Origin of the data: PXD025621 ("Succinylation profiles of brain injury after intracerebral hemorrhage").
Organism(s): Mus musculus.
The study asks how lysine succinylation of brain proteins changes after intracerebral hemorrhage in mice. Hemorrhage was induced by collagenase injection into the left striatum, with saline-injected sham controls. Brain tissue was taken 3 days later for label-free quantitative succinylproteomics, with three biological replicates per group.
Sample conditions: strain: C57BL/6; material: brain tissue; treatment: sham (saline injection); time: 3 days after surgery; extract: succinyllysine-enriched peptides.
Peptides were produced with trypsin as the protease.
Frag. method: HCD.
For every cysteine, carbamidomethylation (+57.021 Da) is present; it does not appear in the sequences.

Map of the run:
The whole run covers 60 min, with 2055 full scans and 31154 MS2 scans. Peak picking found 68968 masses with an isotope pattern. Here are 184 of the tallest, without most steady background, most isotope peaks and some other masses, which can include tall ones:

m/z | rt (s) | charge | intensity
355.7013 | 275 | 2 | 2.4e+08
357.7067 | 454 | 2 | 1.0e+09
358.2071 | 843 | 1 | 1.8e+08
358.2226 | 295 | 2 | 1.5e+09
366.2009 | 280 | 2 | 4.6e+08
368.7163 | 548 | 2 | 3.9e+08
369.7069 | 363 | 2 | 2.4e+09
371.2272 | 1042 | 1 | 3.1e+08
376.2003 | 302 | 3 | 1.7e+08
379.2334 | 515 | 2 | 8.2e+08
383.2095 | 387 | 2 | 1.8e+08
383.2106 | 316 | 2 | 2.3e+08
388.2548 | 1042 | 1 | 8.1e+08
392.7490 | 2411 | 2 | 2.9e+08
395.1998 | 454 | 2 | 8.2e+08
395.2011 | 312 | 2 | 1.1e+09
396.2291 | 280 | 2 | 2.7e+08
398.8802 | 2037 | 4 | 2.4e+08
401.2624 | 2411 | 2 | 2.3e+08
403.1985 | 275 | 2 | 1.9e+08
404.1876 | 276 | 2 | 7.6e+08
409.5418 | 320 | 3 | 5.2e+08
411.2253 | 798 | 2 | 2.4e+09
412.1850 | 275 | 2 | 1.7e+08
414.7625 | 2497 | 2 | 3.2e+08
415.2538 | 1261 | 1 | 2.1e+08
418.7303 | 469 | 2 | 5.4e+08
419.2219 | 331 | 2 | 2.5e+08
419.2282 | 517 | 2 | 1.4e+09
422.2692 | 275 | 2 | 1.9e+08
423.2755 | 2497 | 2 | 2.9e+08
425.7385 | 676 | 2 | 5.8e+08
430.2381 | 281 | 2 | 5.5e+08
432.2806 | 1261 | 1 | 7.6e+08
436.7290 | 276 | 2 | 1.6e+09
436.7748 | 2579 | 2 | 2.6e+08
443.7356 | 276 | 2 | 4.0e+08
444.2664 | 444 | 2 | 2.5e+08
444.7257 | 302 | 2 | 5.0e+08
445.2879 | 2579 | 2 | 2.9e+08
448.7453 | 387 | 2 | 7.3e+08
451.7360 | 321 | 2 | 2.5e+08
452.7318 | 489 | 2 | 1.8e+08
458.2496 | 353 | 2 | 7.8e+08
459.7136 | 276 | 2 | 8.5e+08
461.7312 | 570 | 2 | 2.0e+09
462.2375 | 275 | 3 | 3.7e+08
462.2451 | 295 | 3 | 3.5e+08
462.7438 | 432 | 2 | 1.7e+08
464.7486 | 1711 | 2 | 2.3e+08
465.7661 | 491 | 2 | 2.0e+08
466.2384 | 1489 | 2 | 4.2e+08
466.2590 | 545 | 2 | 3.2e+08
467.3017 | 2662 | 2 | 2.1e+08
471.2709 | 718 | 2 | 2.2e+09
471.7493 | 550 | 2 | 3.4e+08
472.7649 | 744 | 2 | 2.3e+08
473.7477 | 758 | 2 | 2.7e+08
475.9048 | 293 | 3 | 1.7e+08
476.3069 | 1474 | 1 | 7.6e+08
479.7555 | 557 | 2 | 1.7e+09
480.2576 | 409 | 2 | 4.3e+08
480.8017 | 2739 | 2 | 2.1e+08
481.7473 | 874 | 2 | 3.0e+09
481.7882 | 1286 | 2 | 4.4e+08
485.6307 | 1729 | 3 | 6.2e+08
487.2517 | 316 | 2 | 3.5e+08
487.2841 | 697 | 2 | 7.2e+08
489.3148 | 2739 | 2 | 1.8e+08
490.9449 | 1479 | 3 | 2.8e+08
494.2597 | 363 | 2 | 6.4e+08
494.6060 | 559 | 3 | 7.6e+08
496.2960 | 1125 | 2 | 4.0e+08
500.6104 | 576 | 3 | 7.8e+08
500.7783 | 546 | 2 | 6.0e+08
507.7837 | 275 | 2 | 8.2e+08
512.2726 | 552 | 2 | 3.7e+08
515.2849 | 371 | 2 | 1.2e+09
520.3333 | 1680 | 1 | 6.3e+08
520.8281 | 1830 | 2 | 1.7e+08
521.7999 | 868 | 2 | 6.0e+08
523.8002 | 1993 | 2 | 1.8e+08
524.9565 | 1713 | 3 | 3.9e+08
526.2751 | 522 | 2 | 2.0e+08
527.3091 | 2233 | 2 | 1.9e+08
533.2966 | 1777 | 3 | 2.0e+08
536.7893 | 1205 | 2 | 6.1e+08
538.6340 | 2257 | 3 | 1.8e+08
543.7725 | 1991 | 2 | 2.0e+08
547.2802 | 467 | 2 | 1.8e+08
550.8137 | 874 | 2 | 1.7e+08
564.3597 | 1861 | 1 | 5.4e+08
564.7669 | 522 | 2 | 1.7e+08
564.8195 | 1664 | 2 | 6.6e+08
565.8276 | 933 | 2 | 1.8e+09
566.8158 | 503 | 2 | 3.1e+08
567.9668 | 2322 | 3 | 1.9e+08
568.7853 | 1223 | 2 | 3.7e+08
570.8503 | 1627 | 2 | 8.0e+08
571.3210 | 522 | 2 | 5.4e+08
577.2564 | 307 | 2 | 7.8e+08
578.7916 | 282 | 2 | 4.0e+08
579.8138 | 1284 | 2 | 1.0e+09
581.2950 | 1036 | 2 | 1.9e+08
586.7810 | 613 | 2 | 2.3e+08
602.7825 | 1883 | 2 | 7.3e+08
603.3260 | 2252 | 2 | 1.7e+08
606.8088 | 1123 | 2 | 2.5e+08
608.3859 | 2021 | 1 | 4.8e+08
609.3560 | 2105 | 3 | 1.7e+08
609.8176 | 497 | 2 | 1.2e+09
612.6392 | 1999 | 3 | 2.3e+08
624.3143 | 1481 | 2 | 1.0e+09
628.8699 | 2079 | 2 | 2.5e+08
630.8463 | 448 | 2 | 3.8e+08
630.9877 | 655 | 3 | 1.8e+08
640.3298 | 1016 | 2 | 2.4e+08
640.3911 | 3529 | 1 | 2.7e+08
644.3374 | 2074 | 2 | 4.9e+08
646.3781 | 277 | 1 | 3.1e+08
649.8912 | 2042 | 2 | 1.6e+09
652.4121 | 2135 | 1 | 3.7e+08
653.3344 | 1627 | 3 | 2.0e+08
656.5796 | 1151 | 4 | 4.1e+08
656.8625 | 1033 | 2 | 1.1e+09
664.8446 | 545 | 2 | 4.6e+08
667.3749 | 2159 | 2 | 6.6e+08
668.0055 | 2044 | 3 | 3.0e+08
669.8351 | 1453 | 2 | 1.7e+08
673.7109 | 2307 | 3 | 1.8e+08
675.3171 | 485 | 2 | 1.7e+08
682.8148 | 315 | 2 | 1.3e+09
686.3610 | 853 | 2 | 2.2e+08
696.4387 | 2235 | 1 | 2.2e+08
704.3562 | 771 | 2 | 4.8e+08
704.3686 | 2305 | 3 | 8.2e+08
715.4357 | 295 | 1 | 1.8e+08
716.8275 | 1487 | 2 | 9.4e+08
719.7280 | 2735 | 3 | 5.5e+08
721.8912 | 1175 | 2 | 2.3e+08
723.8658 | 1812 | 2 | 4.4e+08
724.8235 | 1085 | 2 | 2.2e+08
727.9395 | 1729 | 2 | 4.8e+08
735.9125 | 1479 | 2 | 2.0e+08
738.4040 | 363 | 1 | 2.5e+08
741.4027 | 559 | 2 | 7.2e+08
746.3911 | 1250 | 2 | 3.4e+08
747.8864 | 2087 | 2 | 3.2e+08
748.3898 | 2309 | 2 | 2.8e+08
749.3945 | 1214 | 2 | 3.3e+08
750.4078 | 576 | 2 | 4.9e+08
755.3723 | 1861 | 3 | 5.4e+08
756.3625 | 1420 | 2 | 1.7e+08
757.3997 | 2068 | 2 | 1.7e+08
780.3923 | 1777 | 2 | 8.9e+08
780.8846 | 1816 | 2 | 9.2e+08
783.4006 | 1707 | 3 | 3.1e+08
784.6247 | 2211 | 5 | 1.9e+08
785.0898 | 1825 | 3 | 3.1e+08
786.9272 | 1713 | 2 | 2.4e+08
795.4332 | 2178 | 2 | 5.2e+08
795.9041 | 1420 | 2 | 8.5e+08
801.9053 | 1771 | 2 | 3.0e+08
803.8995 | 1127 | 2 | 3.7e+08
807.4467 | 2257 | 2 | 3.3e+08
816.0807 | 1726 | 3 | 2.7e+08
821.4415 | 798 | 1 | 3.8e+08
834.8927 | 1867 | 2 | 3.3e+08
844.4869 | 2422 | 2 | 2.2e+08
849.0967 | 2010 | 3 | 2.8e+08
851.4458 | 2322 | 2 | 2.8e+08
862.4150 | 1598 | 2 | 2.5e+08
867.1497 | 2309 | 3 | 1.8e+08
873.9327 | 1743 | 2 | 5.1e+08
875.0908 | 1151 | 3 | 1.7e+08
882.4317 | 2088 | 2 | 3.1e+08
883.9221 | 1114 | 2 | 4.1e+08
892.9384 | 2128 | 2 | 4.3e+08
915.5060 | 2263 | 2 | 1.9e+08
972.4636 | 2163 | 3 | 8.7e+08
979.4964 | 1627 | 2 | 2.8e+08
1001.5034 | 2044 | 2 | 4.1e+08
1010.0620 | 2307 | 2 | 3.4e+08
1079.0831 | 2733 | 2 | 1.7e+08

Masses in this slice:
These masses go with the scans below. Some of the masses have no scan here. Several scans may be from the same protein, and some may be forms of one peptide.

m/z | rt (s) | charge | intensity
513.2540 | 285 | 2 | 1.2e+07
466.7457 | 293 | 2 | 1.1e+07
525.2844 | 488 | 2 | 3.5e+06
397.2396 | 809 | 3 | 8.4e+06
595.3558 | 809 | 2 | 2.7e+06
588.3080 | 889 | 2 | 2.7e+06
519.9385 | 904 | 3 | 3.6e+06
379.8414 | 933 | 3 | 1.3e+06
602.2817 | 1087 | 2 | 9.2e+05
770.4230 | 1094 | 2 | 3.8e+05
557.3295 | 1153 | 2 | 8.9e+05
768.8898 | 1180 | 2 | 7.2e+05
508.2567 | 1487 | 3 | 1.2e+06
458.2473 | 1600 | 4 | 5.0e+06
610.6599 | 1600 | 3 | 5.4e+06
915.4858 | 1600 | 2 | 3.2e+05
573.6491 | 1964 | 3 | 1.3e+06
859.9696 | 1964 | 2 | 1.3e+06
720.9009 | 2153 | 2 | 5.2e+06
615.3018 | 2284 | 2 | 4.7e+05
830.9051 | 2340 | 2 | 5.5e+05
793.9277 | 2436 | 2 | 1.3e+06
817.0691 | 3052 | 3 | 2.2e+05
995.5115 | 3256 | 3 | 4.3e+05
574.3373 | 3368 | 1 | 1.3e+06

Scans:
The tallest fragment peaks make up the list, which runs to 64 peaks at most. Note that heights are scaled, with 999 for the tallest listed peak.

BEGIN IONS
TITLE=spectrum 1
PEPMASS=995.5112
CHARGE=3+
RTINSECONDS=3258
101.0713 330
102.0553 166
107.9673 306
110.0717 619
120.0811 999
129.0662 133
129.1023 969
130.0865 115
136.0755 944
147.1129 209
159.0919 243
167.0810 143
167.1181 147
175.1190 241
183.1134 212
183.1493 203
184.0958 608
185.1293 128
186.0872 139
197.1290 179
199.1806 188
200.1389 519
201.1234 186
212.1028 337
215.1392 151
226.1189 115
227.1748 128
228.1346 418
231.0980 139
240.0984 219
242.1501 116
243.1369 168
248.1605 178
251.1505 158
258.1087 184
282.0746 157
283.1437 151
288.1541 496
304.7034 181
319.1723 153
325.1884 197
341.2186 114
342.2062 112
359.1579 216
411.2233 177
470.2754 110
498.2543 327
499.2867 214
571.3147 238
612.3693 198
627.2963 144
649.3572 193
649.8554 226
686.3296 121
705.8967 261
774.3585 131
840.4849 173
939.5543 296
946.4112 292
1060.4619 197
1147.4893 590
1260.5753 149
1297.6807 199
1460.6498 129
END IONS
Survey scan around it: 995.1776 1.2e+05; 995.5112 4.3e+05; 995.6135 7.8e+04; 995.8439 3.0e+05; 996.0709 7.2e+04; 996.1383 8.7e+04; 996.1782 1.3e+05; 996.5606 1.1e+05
Possible identities: {"KQEIIK(+100.02)VTEQLIEAISNGDFESYTK with an M+1 precursor": "90%"}
Fragment matches: 101.0713 -> imm. Q; 102.0553 -> imm. E; 120.0811 -> b2-H2O++; 129.1023 -> y1-H2O; 130.0865 -> y1-NH3; 136.0755 -> imm. Y; 147.1129 -> y1; 248.1605 -> y2; 359.1579 -> internal TEQ; 411.2233 -> y3; 470.2754 -> b7++; 498.2543 -> y4; 499.2867 -> b4; 612.3693 -> b5; 627.2963 -> y5; 649.3572 -> b10++; 649.8554 -> b10++ M+1; 705.8967 -> b11++; 774.3585 -> y6; 840.4849 -> b6; 939.5543 -> b7; 946.4112 -> y8; 1060.4619 -> y9; 1147.4893 -> y10; 1260.5753 -> y11; 1297.6807 -> b10; 1460.6498 -> y13

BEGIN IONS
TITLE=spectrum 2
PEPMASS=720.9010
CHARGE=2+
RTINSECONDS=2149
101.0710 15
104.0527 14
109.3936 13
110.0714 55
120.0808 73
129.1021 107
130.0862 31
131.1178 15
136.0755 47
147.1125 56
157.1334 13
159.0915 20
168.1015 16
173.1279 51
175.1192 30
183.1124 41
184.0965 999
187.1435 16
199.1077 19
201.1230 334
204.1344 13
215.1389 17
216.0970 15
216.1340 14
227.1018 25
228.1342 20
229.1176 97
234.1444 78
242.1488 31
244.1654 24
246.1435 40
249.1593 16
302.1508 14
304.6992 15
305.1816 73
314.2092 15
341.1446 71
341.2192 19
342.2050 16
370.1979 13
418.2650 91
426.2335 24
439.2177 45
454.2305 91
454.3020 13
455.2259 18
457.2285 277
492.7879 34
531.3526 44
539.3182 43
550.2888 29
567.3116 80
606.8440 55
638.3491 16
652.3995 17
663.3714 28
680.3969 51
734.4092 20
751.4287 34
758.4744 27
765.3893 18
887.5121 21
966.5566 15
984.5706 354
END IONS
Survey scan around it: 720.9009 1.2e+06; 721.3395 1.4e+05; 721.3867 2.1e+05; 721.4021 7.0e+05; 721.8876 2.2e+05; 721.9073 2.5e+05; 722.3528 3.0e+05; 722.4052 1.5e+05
Possible identities: {"DLK(+100.02)PENLLLASK": "99%"}
Fragment matches: 129.1021 -> y1-H2O; 130.0862 -> y1-NH3; 147.1125 -> y1; 199.1077 -> internal PE-CO; 201.1230 -> a2; 216.1340 -> y2-H2O; 227.1018 -> internal PE; 228.1342 -> internal NL; 229.1176 -> b2; 234.1444 -> y2; 305.1816 -> y3; 314.2092 -> y6-NH3++; 341.1446 -> internal PEN; 341.2192 -> internal NLL; 418.2650 -> y4; 439.2177 -> b3-H2O; 454.2305 -> internal PENL; 454.3020 -> internal NLLL; 457.2285 -> b3; 492.7879 -> y9++; 531.3526 -> y5; 567.3116 -> internal PENLL; 606.8440 -> y10++; 680.3969 -> internal PENLLL; 758.4744 -> y7; 887.5121 -> y8; 966.5566 -> y9-H2O; 984.5706 -> y9

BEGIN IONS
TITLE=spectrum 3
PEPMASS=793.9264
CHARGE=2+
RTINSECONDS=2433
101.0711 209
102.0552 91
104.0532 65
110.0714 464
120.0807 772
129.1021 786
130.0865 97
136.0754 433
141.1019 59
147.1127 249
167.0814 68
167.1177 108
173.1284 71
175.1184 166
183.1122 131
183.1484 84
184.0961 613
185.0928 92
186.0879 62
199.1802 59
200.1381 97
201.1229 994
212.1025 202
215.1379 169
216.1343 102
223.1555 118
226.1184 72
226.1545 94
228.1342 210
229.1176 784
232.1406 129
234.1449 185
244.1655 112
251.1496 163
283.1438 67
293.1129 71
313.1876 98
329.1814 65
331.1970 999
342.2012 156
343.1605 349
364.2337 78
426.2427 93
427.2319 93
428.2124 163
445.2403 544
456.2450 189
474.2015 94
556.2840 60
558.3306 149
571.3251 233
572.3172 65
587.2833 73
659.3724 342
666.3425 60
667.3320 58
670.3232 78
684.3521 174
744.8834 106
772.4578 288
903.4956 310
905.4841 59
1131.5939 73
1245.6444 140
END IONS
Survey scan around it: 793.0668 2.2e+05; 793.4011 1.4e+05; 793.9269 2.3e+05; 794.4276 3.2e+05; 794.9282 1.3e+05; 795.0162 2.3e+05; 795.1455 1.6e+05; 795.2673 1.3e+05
Possible identities: {"DLINK(+100.02)MLTINPSK": "99%"}
Fragment matches: 104.0532 -> imm. M; 129.1021 -> y1-H2O; 130.0865 -> y1-NH3; 147.1127 -> y1; 167.0814 -> internal PS-H2O; 185.0928 -> internal PS; 200.1381 -> internal IN-CO; 201.1229 -> a2; 212.1025 -> internal NP; 215.1379 -> internal LT; 216.1343 -> y2-H2O; 228.1342 -> internal IN; 229.1176 -> b2; 234.1449 -> y2; 313.1876 -> y3-H2O; 329.1814 -> internal TIN; 331.1970 -> y3; 342.2012 -> b3; 343.1605 -> internal NK(+100.02); 427.2319 -> y4-H2O; 428.2124 -> y4-NH3; 445.2403 -> y4; 456.2450 -> b4; 474.2015 -> internal NK(+100.02)M; 558.3306 -> y5; 587.2833 -> internal INK(+100.02)M; 659.3724 -> y6; 666.3425 -> b5-H2O; 667.3320 -> b5-NH3; 684.3521 -> b5; 772.4578 -> y7; 903.4956 -> y8; 1245.6444 -> y10

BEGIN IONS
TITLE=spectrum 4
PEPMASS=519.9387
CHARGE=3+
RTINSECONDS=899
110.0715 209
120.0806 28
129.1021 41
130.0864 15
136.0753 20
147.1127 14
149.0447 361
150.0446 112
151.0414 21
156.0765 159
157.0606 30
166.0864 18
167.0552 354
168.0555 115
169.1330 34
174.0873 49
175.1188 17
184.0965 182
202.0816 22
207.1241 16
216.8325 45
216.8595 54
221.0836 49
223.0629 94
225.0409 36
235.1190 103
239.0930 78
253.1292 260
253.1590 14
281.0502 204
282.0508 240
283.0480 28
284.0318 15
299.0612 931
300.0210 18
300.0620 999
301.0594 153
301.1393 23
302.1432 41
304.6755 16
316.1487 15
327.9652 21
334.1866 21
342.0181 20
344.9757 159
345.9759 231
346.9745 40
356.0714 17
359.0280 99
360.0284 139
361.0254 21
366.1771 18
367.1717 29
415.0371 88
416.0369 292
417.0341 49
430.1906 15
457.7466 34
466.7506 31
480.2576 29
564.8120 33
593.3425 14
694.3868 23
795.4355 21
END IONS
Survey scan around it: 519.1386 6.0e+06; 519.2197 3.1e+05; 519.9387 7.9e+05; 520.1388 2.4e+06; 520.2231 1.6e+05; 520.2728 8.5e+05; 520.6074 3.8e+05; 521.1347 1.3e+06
Possible identities: {"NSK(+100.02)PVHTTILNPH": "40%", "another sequence or form": "60%"}
Fragment matches: 110.0715 -> imm. H; 156.0765 -> y1; 174.0873 -> a2; 202.0816 -> b2; 235.1190 -> y2-H2O; 253.1292 -> y2; 367.1717 -> y3; 430.1906 -> b3; 457.7466 -> y8-H2O++; 466.7506 -> y8++; 480.2576 -> y4; 564.8120 -> y10++; 593.3425 -> y5; 694.3868 -> y6; 795.4355 -> y7

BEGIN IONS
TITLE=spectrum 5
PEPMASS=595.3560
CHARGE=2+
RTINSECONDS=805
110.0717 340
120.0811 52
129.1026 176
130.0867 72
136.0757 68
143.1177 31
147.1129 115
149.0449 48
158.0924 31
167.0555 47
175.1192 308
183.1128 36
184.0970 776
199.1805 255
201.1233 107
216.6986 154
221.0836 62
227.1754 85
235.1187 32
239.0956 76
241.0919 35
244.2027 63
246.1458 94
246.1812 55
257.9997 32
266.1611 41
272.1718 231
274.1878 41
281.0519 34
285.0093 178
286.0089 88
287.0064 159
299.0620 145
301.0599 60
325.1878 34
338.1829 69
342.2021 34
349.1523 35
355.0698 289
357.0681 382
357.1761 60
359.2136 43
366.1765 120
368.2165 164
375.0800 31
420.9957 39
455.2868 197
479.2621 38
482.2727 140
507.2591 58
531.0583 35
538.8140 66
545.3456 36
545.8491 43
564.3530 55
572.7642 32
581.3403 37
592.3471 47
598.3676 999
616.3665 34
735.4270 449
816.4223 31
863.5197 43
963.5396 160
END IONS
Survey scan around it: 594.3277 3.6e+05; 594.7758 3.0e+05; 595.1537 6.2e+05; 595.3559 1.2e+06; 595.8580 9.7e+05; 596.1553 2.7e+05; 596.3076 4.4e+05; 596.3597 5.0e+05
Possible identities: {"LLK(+100.02)HPNIVR": "99%"}
Fragment matches: 110.0717 -> imm. H; 158.0924 -> y1-NH3; 175.1192 -> y1; 199.1805 -> a2; 227.1754 -> b2; 235.1187 -> internal HP; 274.1878 -> y2; 325.1878 -> internal PNI; 338.1829 -> internal K(+100.02)H-CO; 342.2021 -> internal LK(+100.02); 366.1765 -> internal K(+100.02)H; 368.2165 -> y6++; 455.2868 -> b3; 479.2621 -> internal LK(+100.02)H; 482.2727 -> y7++; 538.8140 -> y8++; 564.3530 -> a4; 581.3403 -> y5-NH3; 592.3471 -> b4; 598.3676 -> y5; 735.4270 -> y6; 963.5396 -> y7

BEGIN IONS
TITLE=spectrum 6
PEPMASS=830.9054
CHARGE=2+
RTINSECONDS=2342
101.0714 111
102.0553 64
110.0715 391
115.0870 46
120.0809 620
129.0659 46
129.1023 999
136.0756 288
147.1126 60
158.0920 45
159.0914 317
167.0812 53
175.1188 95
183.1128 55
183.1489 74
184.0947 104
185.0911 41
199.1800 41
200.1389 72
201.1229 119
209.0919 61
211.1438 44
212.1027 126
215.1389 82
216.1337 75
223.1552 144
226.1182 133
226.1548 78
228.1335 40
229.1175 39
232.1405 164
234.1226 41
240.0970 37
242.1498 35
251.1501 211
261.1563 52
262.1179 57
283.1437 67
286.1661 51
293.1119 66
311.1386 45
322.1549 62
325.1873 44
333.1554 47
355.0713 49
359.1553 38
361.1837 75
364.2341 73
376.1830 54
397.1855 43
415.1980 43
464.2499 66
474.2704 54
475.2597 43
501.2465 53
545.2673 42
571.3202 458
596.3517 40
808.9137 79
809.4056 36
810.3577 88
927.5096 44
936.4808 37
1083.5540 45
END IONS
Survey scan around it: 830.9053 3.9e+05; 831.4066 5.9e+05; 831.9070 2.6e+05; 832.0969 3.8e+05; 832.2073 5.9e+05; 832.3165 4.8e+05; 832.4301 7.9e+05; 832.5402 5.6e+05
Possible identities: {"EVWYFGLQYVDNK": "85%", "another sequence or form": "15%"}
Fragment matches: 101.0714 -> imm. Q; 102.0553 -> a1; 120.0809 -> imm. F; 129.1023 -> y1-H2O; 136.0756 -> imm. Y; 147.1126 -> y1; 159.0914 -> imm. W; 201.1229 -> a2; 229.1175 -> b2; 261.1563 -> y2; 359.1553 -> y3-NH3; 376.1830 -> y3; 397.1855 -> b3-H2O; 415.1980 -> b3; 936.4808 -> y8; 1083.5540 -> y9

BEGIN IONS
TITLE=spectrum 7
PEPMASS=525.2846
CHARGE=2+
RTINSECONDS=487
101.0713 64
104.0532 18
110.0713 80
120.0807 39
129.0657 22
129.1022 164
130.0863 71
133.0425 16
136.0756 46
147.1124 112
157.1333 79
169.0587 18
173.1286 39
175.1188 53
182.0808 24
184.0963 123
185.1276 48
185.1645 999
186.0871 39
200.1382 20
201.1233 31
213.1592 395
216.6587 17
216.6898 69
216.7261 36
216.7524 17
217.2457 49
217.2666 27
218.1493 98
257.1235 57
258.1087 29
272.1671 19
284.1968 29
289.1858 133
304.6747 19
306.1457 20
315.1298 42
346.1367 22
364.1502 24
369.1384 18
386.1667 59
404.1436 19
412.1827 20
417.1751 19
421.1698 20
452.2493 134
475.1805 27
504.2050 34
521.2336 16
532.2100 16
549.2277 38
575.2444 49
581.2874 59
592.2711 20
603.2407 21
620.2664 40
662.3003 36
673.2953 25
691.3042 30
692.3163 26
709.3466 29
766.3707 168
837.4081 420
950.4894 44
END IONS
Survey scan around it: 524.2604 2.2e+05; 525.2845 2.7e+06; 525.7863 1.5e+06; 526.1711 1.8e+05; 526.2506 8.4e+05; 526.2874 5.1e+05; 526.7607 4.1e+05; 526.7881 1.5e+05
Possible identities: {"VLAGQEYAAK": "99%"}
Fragment matches: 101.0713 -> imm. Q; 129.0657 -> internal AG; 129.1022 -> y1-H2O; 130.0863 -> y1-NH3; 136.0756 -> imm. Y; 147.1124 -> y1; 157.1333 -> internal LA-CO; 185.1276 -> internal LA; 185.1645 -> a2; 186.0871 -> internal GQ; 200.1382 -> y2-H2O; 201.1233 -> y2-NH3; 213.1592 -> b2; 218.1493 -> y2; 257.1235 -> internal AGQ; 258.1087 -> internal QE; 284.1968 -> b3; 289.1858 -> y3; 306.1457 -> internal YAA; 315.1298 -> internal GQE; 346.1367 -> internal EYA-H2O; 364.1502 -> internal EYA; 386.1667 -> internal AGQE; 421.1698 -> internal QEY; 452.2493 -> y4; 581.2874 -> y5; 692.3163 -> y6-NH3; 709.3466 -> y6; 766.3707 -> y7; 837.4081 -> y8; 950.4894 -> y9

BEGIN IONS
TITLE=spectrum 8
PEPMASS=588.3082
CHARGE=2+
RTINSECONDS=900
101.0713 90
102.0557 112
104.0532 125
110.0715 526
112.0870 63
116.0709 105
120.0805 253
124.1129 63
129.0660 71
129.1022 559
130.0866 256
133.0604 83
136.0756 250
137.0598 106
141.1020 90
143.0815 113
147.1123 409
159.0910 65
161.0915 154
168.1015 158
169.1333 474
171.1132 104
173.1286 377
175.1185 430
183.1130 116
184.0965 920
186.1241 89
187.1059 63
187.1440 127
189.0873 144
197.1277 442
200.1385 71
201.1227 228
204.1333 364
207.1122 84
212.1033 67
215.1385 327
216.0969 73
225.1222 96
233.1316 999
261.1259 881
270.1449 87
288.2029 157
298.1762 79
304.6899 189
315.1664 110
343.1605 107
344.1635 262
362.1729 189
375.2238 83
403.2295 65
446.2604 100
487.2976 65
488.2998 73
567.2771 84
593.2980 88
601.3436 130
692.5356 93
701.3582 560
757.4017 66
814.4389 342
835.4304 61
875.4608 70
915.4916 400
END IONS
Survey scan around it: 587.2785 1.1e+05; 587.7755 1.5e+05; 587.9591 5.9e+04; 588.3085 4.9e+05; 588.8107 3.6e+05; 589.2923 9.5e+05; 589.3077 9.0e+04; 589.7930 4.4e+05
Possible identities: {"M(+15.99)LTINPSK(+100.02)R": "99%"}
Fragment matches: 104.0532 -> imm. M; 112.0870 -> imm. R-NH3; 175.1185 -> y1; 197.1277 -> b2-CH4SO; 233.1316 -> a2; 261.1259 -> b2; 298.1762 -> b3-CH4SO; 344.1635 -> b3-H2O; 362.1729 -> b3; 403.2295 -> y2; 701.3582 -> y5; 814.4389 -> y6; 915.4916 -> y7

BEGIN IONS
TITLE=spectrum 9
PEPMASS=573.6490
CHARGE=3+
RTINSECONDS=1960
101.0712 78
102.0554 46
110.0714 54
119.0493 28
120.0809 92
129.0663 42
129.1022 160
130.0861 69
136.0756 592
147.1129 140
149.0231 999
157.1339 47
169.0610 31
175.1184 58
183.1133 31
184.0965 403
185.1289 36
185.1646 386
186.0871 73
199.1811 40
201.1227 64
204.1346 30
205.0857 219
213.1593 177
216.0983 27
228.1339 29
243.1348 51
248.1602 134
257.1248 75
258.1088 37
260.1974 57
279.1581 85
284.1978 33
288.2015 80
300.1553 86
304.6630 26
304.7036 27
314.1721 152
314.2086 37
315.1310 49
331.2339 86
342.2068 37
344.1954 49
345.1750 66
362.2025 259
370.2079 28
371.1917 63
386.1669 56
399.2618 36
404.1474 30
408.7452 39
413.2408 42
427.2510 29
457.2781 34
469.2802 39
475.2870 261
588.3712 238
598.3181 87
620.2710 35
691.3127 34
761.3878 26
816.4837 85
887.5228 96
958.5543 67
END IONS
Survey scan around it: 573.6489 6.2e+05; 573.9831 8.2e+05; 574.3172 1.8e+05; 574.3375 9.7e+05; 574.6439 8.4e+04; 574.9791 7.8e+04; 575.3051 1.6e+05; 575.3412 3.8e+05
Against scan 7, this peptide measures about 669.37 Da heavier. Shared peaks include scan 7's b2, b3 and y1. Moved by the same mass: scan 7's y2 to 887.5228 (y7 here), y3 to 958.5543 (y8 here).
Possible identities: {"VLAGQEYAAK(+100.02)IINTK": "99%"}
Fragment matches: 101.0712 -> imm. Q; 102.0554 -> imm. E; 129.0663 -> internal AG; 129.1022 -> y1-H2O; 130.0861 -> y1-NH3; 136.0756 -> imm. Y; 147.1129 -> y1; 157.1339 -> internal LA-CO; 185.1289 -> internal LA; 185.1646 -> a2; 186.0871 -> internal GQ; 213.1593 -> b2; 216.0983 -> internal NT; 228.1339 -> internal IN; 248.1602 -> y2; 257.1248 -> internal AGQ; 258.1088 -> internal QE; 284.1978 -> b3; 300.1553 -> internal AK(+100.02); 315.1310 -> internal GQE; 344.1954 -> y3-H2O; 345.1750 -> y3-NH3; 362.2025 -> y3; 370.2079 -> internal LAGQ; 371.1917 -> internal AAK(+100.02); 386.1669 -> internal AGQE; 408.7452 -> y6++; 413.2408 -> internal AK(+100.02)I; 457.2781 -> y4-H2O; 469.2802 -> b5; 475.2870 -> y4; 588.3712 -> y5; 598.3181 -> b6; 761.3878 -> b7; 816.4837 -> y6; 887.5228 -> y7; 958.5543 -> y8

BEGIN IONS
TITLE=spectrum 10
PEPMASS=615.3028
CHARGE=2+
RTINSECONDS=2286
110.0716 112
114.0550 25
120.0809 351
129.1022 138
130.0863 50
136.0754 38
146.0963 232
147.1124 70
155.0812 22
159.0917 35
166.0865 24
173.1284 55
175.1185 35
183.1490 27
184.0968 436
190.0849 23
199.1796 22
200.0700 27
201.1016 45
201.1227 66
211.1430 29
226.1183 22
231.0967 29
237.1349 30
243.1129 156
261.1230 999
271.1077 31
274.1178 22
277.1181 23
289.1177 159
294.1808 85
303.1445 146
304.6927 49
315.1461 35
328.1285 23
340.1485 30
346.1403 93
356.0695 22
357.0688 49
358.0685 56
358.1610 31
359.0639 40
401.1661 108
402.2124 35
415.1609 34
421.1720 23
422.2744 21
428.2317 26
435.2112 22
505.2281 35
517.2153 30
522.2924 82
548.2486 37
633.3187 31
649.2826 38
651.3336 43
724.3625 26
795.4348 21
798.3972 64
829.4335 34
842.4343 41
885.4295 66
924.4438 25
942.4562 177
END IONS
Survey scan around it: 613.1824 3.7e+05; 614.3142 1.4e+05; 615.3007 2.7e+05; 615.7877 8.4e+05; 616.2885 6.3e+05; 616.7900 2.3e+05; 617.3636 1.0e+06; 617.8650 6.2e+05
Possible identities: {"DGK(+100.02)WQIVHF": "45%", "another sequence or form": "55%"}
Fragment matches: 110.0716 -> imm. H; 120.0809 -> imm. F; 159.0917 -> imm. W; 166.0865 -> y1; 303.1445 -> y2; 401.1661 -> b3; 402.2124 -> y3; 829.4335 -> y6

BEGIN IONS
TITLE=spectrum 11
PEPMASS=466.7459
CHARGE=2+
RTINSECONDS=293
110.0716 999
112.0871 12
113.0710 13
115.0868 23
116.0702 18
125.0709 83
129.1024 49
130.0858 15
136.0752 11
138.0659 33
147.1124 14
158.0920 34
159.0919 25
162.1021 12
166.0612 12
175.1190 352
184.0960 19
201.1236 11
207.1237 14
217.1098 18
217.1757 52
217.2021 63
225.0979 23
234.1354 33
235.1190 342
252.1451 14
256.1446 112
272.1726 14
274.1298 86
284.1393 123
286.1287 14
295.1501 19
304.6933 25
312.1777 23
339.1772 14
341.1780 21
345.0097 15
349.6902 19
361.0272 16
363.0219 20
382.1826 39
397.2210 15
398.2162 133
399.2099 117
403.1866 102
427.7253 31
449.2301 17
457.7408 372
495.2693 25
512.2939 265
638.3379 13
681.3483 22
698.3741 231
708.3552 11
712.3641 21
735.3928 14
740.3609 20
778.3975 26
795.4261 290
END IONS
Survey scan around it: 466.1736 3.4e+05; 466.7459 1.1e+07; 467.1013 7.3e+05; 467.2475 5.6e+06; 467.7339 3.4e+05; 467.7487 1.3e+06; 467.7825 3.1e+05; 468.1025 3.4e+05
Possible identities: {"HPWISHR": "99%"}
Fragment matches: 110.0716 -> imm. H; 112.0871 -> imm. R-NH3; 158.0920 -> y1-NH3; 159.0919 -> imm. W; 175.1190 -> y1; 201.1236 -> internal IS; 207.1237 -> a2; 217.1098 -> b2-H2O; 225.0979 -> internal SH; 235.1190 -> b2; 256.1446 -> internal PW-CO; 284.1393 -> internal PW; 295.1501 -> y2-NH3; 312.1777 -> y2; 341.1780 -> y5-NH3++; 349.6902 -> y5++; 382.1826 -> y3-NH3; 397.2210 -> internal PWI; 398.2162 -> y6++; 399.2099 -> y3; 403.1866 -> b3-H2O; 457.7408 -> precursor-H2O++; 495.2693 -> y4-NH3; 512.2939 -> y4; 681.3483 -> y5-NH3; 698.3741 -> y5; 740.3609 -> b6-H2O; 778.3975 -> y6-NH3; 795.4261 -> y6

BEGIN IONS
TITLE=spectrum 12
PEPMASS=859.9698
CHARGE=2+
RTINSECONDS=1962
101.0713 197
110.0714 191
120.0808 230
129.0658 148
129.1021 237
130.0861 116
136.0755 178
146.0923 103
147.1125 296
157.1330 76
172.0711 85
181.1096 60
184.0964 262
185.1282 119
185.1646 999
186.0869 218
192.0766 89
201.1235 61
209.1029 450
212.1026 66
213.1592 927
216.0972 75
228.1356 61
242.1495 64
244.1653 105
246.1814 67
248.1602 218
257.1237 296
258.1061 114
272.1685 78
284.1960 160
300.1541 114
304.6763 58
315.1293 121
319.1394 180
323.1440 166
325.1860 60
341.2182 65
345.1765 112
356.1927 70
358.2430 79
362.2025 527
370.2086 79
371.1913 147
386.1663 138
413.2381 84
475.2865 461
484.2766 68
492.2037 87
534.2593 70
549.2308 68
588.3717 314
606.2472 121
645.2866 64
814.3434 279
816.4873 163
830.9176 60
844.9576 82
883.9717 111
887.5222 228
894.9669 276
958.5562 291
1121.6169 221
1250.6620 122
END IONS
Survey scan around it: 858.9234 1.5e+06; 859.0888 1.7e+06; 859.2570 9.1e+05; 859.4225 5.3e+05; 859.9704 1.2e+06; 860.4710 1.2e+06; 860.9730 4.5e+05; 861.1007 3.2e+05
The same neutral mass as scan 9, at another charge and at about the same time. The peaks in common include scan 9's y1, y2, y3, y4, y5, y6, y7 and y8.
Possible identities: {"VLAGQEYAAK(+100.02)IINTK": "99%"}
Fragment matches: 101.0713 -> imm. Q; 129.0658 -> internal AG; 129.1021 -> y1-H2O; 130.0861 -> y1-NH3; 136.0755 -> imm. Y; 147.1125 -> y1; 157.1330 -> internal LA-CO; 185.1282 -> internal LA; 185.1646 -> a2; 186.0869 -> internal GQ; 213.1592 -> b2; 216.0972 -> internal NT; 228.1356 -> internal IN; 242.1495 -> internal LAG; 248.1602 -> y2; 257.1237 -> internal AGQ; 258.1061 -> internal QE; 284.1960 -> b3; 300.1541 -> internal AK(+100.02); 315.1293 -> internal GQE; 341.2182 -> b4; 345.1765 -> y3-NH3; 362.2025 -> y3; 370.2086 -> internal LAGQ; 371.1913 -> internal AAK(+100.02); 386.1663 -> internal AGQE; 413.2381 -> internal AK(+100.02)I; 475.2865 -> y4; 484.2766 -> internal AAK(+100.02)I; 534.2593 -> internal YAAK(+100.02); 588.3717 -> y5; 816.4873 -> y6; 887.5222 -> y7; 958.5562 -> y8; 1121.6169 -> y9; 1250.6620 -> y10

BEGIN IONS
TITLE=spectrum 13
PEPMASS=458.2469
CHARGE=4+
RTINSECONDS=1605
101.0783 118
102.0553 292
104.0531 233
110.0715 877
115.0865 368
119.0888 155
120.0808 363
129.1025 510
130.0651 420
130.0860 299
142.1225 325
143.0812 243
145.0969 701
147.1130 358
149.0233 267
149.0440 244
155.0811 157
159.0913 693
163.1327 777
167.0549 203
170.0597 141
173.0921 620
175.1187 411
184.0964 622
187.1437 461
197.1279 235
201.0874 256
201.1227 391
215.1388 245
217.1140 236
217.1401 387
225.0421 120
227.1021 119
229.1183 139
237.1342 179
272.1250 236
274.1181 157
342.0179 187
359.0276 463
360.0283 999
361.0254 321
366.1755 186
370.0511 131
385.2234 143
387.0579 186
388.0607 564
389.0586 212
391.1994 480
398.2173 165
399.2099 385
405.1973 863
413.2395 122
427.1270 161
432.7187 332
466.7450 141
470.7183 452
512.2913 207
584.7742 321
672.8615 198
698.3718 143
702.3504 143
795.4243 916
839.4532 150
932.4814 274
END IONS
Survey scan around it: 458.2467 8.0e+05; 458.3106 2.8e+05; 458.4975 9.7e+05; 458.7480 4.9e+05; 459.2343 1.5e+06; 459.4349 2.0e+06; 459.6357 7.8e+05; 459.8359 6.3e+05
Against scan 11, this peptide measures about 897.48 Da heavier. Shared peaks include scan 11's y1, y3, y4, y5, y6 and y6++.
Possible identities: {"ITAAEALK(+100.02)HPWISHR": "99%"}
Fragment matches: 102.0553 -> imm. E; 110.0715 -> imm. H; 159.0913 -> imm. W; 175.1187 -> y1; 187.1437 -> a2; 197.1279 -> b2-H2O; 215.1388 -> b2; 272.1250 -> internal AAE; 398.2173 -> y6++; 399.2099 -> y3; 413.2395 -> internal ALK(+100.02); 466.7450 -> y7++; 512.2913 -> y4; 672.8615 -> y10++; 698.3718 -> y5; 795.4243 -> y6; 932.4814 -> y7

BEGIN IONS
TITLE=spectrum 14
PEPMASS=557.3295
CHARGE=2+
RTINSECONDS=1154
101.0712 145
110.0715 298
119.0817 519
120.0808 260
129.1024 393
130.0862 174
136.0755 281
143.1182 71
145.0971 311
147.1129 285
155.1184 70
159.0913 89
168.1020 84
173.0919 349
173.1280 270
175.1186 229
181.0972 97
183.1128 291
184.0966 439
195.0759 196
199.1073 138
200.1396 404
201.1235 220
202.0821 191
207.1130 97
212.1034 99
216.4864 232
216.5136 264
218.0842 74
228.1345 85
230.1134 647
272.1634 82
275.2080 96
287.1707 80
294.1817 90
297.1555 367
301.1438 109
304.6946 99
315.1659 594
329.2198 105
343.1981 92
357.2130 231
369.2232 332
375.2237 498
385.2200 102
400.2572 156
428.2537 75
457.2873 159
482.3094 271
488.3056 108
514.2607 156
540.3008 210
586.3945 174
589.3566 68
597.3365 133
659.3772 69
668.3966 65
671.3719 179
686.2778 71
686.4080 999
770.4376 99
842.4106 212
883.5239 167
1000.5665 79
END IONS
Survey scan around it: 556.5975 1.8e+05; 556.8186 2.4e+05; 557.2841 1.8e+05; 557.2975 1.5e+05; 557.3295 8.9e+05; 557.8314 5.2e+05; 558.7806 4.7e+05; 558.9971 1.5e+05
Possible identities: {"ISNIPTIK(+100.02)K": "99%"}
Fragment matches: 129.1024 -> y1-H2O; 130.0862 -> y1-NH3; 147.1129 -> y1; 173.1280 -> a2; 183.1128 -> b2-H2O; 201.1235 -> b2; 287.1707 -> a3; 297.1555 -> b3-H2O; 315.1659 -> b3; 357.2130 -> y2-H2O; 375.2237 -> y2; 400.2572 -> a4; 428.2537 -> b4; 488.3056 -> y3; 540.3008 -> internal PTIK(+100.02); 589.3566 -> y4; 668.3966 -> y5-H2O; 686.4080 -> y5; 1000.5665 -> y8

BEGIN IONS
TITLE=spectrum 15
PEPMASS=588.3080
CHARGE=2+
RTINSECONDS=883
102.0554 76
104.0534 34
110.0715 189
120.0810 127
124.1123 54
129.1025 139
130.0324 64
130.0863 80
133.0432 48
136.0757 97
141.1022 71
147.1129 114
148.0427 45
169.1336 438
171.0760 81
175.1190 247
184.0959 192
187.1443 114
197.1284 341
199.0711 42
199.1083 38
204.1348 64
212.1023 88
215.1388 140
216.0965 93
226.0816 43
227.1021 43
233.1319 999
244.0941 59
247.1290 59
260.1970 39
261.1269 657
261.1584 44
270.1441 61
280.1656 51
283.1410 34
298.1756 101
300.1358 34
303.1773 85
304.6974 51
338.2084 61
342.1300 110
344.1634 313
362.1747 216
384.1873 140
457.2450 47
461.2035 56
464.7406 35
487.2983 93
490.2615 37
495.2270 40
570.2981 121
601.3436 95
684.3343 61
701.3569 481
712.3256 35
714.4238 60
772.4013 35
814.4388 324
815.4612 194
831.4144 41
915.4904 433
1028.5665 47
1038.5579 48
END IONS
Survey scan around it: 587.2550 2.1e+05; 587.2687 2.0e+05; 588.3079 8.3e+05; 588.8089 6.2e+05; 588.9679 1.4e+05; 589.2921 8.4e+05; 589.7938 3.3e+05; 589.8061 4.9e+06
Same precursor as scan 8 and at about the same time. Recurring here: that scan's b2, b3, y1, y5, y6 and y7.
Possible identities: {"M(+15.99)LTINPSK(+100.02)R": "99%"}
Fragment matches: 104.0534 -> imm. M; 175.1190 -> y1; 187.1443 -> internal LT-CO; 197.1284 -> b2-CH4SO; 212.1023 -> internal NP; 215.1388 -> internal LT; 233.1319 -> a2; 261.1269 -> b2; 298.1756 -> b3-CH4SO; 344.1634 -> b3-H2O; 362.1747 -> b3; 457.2450 -> b4-H2O; 490.2615 -> y3; 684.3343 -> y5-NH3; 701.3569 -> y5; 814.4388 -> y6; 915.4904 -> y7; 1028.5665 -> y8

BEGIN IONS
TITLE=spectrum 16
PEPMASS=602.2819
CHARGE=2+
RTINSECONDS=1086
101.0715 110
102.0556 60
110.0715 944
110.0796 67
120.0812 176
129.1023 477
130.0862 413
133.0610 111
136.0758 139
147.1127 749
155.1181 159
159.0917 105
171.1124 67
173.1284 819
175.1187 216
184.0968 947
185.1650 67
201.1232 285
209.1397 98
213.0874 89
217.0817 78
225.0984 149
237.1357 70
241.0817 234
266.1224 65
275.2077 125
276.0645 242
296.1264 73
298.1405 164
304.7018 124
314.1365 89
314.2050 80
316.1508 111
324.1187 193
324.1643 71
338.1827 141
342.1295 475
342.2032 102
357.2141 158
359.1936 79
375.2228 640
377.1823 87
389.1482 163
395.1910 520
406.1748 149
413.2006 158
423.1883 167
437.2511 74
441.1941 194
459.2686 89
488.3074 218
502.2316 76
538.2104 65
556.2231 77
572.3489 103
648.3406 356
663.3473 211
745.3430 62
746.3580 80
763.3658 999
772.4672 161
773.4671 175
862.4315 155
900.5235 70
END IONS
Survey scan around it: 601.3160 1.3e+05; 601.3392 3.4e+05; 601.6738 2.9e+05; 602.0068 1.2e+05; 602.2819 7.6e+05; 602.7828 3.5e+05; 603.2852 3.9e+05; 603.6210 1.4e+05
Possible identities: {"(-17.03)-QETVDCLK(+100.02)K": "99%"}
Fragment matches: 101.0715 -> imm. Q; 102.0556 -> imm. E; 129.1023 -> y1-H2O; 130.0862 -> y1-NH3; 147.1127 -> y1; 213.0874 -> a2; 241.0817 -> b2; 298.1405 -> internal TVD-H2O; 314.1365 -> a3; 316.1508 -> internal TVD; 324.1187 -> b3-H2O; 342.1295 -> b3; 357.2141 -> y2-H2O; 375.2228 -> y2; 389.1482 -> internal DCL; 413.2006 -> a4; 423.1883 -> b4-H2O; 441.1941 -> b4; 488.3074 -> y3; 502.2316 -> internal CLK(+100.02); 538.2104 -> b5-H2O; 556.2231 -> b5; 648.3406 -> y4; 763.3658 -> y5; 862.4315 -> y6

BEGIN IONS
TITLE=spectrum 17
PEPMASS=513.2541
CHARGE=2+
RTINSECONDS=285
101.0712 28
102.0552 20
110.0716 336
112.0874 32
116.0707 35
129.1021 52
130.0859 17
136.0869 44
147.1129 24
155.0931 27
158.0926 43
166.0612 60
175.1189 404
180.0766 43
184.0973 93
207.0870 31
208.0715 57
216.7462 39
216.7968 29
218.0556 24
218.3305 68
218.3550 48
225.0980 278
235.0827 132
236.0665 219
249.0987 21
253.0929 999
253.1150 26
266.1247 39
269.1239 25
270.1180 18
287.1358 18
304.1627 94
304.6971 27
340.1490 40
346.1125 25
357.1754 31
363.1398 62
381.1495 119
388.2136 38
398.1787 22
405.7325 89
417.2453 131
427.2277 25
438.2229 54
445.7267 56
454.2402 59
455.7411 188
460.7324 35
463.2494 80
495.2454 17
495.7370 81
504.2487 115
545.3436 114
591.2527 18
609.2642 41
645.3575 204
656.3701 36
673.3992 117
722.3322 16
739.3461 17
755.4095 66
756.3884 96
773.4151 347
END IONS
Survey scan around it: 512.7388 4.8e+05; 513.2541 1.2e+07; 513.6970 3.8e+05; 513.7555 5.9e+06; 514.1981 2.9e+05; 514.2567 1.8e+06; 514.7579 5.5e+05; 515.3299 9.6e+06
Possible identities: {"DHQK(+100.02)LER": "99%"}
Fragment matches: 101.0712 -> imm. Q; 102.0552 -> imm. E; 110.0716 -> imm. H; 112.0874 -> imm. R-NH3; 158.0926 -> y1-NH3; 175.1189 -> y1; 225.0980 -> a2; 235.0827 -> b2-H2O; 253.0929 -> b2; 266.1247 -> internal HQ; 287.1358 -> y2-NH3; 304.1627 -> y2; 357.1754 -> internal QK(+100.02); 363.1398 -> b3-H2O; 381.1495 -> b3; 417.2453 -> y3; 455.7411 -> y6++; 504.2487 -> precursor-H2O++; 591.2527 -> b4-H2O; 609.2642 -> b4; 645.3575 -> y4; 755.4095 -> y5-H2O; 756.3884 -> y5-NH3; 773.4151 -> y5

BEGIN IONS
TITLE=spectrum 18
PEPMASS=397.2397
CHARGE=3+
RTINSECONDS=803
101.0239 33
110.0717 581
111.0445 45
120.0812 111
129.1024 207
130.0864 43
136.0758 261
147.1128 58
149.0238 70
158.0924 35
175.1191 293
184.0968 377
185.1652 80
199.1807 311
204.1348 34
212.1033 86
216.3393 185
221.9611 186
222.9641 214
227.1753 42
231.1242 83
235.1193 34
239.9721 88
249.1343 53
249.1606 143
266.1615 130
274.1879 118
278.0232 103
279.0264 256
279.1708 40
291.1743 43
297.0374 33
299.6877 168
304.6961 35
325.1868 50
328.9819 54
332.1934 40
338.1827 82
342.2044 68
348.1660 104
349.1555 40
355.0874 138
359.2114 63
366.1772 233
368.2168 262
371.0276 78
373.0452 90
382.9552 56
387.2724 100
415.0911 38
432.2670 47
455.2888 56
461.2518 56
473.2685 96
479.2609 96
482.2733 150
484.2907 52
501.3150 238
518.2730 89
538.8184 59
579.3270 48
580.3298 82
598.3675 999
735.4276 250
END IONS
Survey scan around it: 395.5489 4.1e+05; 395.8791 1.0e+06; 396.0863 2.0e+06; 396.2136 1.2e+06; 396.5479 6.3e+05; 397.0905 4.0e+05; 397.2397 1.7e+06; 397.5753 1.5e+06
The same neutral mass as scan 5, at another charge and at about the same time. Recurring here: scan 5's b3, y1, y2, y5, y6, y6++, y7++ and y8++.
Possible identities: {"LLK(+100.02)HPNIVR": "99%"}
Fragment matches: 110.0717 -> imm. H; 158.0924 -> y1-NH3; 175.1191 -> y1; 199.1807 -> a2; 212.1033 -> internal PN; 227.1753 -> b2; 235.1193 -> internal HP; 274.1879 -> y2; 291.1743 -> y5-NH3++; 299.6877 -> y5++; 325.1868 -> internal PNI; 338.1827 -> internal K(+100.02)H-CO; 342.2044 -> internal LK(+100.02); 366.1772 -> internal K(+100.02)H; 368.2168 -> y6++; 387.2724 -> y3; 455.2888 -> b3; 479.2609 -> internal LK(+100.02)H; 482.2733 -> y7++; 484.2907 -> y4-NH3; 501.3150 -> y4; 538.8184 -> y8++; 598.3675 -> y5; 735.4276 -> y6

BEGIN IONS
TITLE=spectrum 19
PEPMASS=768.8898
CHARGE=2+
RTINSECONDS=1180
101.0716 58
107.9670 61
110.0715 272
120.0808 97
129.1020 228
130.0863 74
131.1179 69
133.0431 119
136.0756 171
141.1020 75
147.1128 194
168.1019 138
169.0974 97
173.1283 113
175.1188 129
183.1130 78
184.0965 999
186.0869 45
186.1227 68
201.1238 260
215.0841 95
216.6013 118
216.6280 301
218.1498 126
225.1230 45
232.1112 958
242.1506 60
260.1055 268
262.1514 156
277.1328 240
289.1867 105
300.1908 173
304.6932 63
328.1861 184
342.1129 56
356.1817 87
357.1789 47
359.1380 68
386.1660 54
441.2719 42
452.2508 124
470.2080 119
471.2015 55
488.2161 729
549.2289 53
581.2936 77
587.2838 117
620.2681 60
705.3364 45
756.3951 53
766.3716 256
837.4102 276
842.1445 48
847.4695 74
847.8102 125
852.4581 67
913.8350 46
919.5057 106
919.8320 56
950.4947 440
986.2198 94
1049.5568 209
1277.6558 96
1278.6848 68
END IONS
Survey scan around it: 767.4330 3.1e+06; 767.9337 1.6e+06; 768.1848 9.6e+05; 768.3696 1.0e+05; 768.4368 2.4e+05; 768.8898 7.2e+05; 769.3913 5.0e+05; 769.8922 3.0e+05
Relative to scan 7, this peptide measures about 487.21 Da heavier. Shared peaks include scan 7's y1, y2, y3, y4, y5, y7, y8 and y9.
Possible identities: {"CVK(+100.02)VLAGQEYAAK": "99%"}
Fragment matches: 101.0716 -> imm. Q; 129.1020 -> y1-H2O; 130.0863 -> y1-NH3; 133.0431 -> a1; 136.0756 -> imm. Y; 147.1128 -> y1; 186.0869 -> internal GQ; 201.1238 -> y2-NH3; 218.1498 -> y2; 232.1112 -> a2; 242.1506 -> internal LAG; 260.1055 -> b2; 289.1867 -> y3; 300.1908 -> internal VK(+100.02)-CO; 328.1861 -> internal VK(+100.02); 386.1660 -> internal AGQE; 441.2719 -> internal K(+100.02)VL; 452.2508 -> y4; 470.2080 -> b3-H2O; 488.2161 -> b3; 581.2936 -> y5; 587.2838 -> b4; 766.3716 -> y7; 837.4102 -> y8; 950.4947 -> y9; 1049.5568 -> y10

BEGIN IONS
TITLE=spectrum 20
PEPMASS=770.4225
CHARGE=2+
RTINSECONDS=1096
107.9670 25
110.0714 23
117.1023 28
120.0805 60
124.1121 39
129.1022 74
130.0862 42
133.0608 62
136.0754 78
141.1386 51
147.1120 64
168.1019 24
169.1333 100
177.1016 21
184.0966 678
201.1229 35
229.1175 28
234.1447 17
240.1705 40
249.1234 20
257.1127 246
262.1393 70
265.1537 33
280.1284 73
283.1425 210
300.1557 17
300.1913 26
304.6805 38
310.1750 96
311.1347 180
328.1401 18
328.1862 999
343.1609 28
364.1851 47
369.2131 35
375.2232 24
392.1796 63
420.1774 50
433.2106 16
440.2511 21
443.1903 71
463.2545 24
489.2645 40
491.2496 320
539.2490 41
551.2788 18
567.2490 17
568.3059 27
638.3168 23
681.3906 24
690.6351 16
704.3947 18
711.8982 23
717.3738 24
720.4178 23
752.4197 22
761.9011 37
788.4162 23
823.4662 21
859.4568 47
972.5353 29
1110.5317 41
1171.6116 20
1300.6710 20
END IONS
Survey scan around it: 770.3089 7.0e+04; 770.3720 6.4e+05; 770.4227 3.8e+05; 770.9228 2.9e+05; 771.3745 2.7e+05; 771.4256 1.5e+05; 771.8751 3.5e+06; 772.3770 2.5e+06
Possible identities: no reliable match

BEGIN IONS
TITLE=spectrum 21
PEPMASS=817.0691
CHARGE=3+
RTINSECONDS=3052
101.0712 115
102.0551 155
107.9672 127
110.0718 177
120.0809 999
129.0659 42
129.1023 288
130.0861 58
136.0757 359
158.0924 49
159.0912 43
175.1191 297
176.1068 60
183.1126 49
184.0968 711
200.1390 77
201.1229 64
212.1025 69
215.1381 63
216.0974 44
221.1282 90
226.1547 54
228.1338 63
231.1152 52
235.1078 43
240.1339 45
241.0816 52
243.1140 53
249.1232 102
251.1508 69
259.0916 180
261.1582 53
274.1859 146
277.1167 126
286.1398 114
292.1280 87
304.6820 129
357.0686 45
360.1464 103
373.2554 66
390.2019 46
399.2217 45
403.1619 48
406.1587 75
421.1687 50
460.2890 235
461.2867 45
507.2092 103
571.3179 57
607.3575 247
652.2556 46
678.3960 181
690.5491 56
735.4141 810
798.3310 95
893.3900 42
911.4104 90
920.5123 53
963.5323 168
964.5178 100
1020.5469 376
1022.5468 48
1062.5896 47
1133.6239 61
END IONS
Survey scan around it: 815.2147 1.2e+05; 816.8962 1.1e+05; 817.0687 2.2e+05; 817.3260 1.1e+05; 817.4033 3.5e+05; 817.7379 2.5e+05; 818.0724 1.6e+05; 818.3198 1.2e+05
Possible identities: {"FTEEYQLFEELGK(+100.02)GAFSVVR": "99%"}
Fragment matches: 101.0712 -> imm. Q; 102.0551 -> imm. E; 120.0809 -> imm. F; 129.0659 -> internal GA; 136.0757 -> imm. Y; 158.0924 -> y1-NH3; 175.1191 -> y1; 221.1282 -> a2; 231.1152 -> b2-H2O; 235.1078 -> internal FS; 241.0816 -> internal EE-H2O; 249.1232 -> b2; 259.0916 -> internal EE; 261.1582 -> internal LF; 274.1859 -> y2; 277.1167 -> internal FE; 286.1398 -> internal GK(+100.02); 292.1280 -> internal YQ; 373.2554 -> y3; 390.2019 -> internal LFE; 399.2217 -> internal LGK(+100.02); 403.1619 -> internal EYQ-H2O; 406.1587 -> internal FEE; 421.1687 -> internal EYQ; 460.2890 -> y4; 507.2092 -> b4; 607.3575 -> y5; 652.2556 -> b5-H2O; 678.3960 -> y6; 735.4141 -> y7; 798.3310 -> b6; 911.4104 -> b7; 963.5323 -> y8; 1020.5469 -> y9; 1133.6239 -> y10

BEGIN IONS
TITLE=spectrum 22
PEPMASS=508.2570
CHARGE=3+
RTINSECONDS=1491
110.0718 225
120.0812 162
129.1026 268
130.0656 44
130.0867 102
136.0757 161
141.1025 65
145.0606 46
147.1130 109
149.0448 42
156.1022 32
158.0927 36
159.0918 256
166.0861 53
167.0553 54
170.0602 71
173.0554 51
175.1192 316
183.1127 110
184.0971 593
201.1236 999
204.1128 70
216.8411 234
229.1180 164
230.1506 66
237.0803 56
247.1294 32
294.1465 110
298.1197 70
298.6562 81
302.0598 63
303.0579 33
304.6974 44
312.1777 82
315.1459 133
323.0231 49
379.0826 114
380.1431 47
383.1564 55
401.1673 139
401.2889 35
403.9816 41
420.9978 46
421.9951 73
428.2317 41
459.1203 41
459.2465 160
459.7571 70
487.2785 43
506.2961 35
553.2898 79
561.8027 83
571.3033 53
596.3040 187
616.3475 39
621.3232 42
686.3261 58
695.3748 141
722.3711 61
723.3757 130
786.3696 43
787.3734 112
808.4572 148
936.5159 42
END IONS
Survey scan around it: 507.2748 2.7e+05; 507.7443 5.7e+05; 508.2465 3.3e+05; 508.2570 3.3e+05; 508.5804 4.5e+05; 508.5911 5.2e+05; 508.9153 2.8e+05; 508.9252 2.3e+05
Possible identities: {"DGK(+100.02)WQIVHFHR": "99%"}
Fragment matches: 110.0718 -> imm. H; 120.0812 -> imm. F; 145.0606 -> a2; 158.0927 -> y1-NH3; 159.0918 -> imm. W; 173.0554 -> b2; 175.1192 -> y1; 298.6562 -> y4++; 312.1777 -> y2; 383.1564 -> b3-H2O; 401.1673 -> b3; 428.2317 -> internal WQI; 459.2465 -> y3; 553.2898 -> y8-NH3++; 561.8027 -> y8++; 596.3040 -> y4; 695.3748 -> y5; 808.4572 -> y6; 936.5159 -> y7

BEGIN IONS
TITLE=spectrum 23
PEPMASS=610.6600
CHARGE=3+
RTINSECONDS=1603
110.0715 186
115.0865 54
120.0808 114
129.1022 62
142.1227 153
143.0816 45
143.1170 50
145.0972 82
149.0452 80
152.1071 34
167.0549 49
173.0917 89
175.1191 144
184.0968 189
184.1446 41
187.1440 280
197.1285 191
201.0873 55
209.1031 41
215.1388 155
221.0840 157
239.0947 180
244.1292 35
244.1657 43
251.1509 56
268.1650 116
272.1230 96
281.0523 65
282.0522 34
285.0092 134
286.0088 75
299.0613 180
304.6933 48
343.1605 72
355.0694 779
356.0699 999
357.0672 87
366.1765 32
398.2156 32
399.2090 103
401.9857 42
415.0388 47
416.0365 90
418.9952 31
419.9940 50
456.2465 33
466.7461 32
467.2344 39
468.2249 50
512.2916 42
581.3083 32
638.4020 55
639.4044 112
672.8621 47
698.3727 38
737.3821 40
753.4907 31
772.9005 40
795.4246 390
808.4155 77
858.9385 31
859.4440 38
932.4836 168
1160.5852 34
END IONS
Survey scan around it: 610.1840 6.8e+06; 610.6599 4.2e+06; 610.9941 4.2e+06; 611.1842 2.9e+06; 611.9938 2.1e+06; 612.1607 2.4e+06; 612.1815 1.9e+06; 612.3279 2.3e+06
Same neutral mass as scan 13, at another charge and at about the same time. The peaks in common include that scan's y3, y4, y5, y6, y6++, y7, y7++ and y10++.
Possible identities: {"ITAAEALK(+100.02)HPWISHR": "99%"}
Fragment matches: 110.0715 -> imm. H; 175.1191 -> y1; 187.1440 -> a2; 197.1285 -> b2-H2O; 215.1388 -> b2; 244.1292 -> internal TAA; 268.1650 -> b3-H2O; 272.1230 -> internal AAE; 343.1605 -> internal AAEA; 398.2156 -> y6++; 399.2090 -> y3; 466.7461 -> y7++; 512.2916 -> y4; 672.8621 -> y10++; 698.3727 -> y5; 737.3821 -> y11++; 772.9005 -> y12++; 795.4246 -> y6; 808.4155 -> y13++; 858.9385 -> y14++; 859.4440 -> y14++ M+1; 932.4836 -> y7; 1160.5852 -> y8

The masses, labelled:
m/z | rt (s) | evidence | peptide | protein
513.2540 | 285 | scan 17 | DHQK(+100.02)LER | Camk2a (or a close relative)
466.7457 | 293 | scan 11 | HPWISHR | Camk2a
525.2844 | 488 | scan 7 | VLAGQEYAAK | Camk2a
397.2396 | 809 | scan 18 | LLK(+100.02)HPNIVR | Camk2a (or a close relative)
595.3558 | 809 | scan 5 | LLK(+100.02)HPNIVR | Camk2a (or a close relative)
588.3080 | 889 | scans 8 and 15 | M(+15.99)LTINPSK(+100.02)R | Camk2a
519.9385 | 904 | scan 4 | NSK(+100.02)PVHTTILNPH (only a guess) | Camk2a, if the peptide is right
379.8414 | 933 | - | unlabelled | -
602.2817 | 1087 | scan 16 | (-17.03)-QETVDCLK(+100.02)K | Camk2a (or a close relative)
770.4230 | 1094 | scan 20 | unlabelled | -
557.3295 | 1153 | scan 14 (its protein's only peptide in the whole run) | ISNIPTIK(+100.02)K | Gsta4 (rests on one peptide)
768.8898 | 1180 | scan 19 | CVK(+100.02)VLAGQEYAAK | Camk2a
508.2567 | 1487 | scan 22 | DGK(+100.02)WQIVHFHR | Camk2a
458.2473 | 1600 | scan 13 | ITAAEALK(+100.02)HPWISHR | Camk2a
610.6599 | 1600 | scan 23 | ITAAEALK(+100.02)HPWISHR | Camk2a
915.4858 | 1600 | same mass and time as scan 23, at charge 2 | ITAAEALK(+100.02)HPWISHR | Camk2a
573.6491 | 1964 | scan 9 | VLAGQEYAAK(+100.02)IINTK | Camk2a
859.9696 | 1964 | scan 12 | VLAGQEYAAK(+100.02)IINTK | Camk2a
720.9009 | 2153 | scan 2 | DLK(+100.02)PENLLLASK | Camk2a (or a close relative)
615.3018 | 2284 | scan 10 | DGK(+100.02)WQIVHF (only a guess) | Camk2a, if the peptide is right
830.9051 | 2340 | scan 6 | EVWYFGLQYVDNK | Ezr
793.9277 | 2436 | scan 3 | DLINK(+100.02)MLTINPSK | Camk2a
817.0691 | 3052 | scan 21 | FTEEYQLFEELGK(+100.02)GAFSVVR | Camk2a
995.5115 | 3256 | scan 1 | KQEIIK(+100.02)VTEQLIEAISNGDFESYTK with an M+1 precursor | Camk2a
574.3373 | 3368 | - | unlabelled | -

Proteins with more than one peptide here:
- Scans 1, 2, 3, 5, 7, 8, 9, 11, 12, 13, 15, 16, 17, 18, 19, 21, 22 and 23: 14 peptides of Calcium/calmodulin-dependent protein kinase type II subunit alpha (Camk2a, P11798). These scans cover residues 9-28, 30-47, 53-59, 66-74, 135-146, 246-274, 284-292, 347-371 and 459-469 of its 478 residues. 4 of the peptides could also come from a close relative. Scans 4 and 10 may belong here too.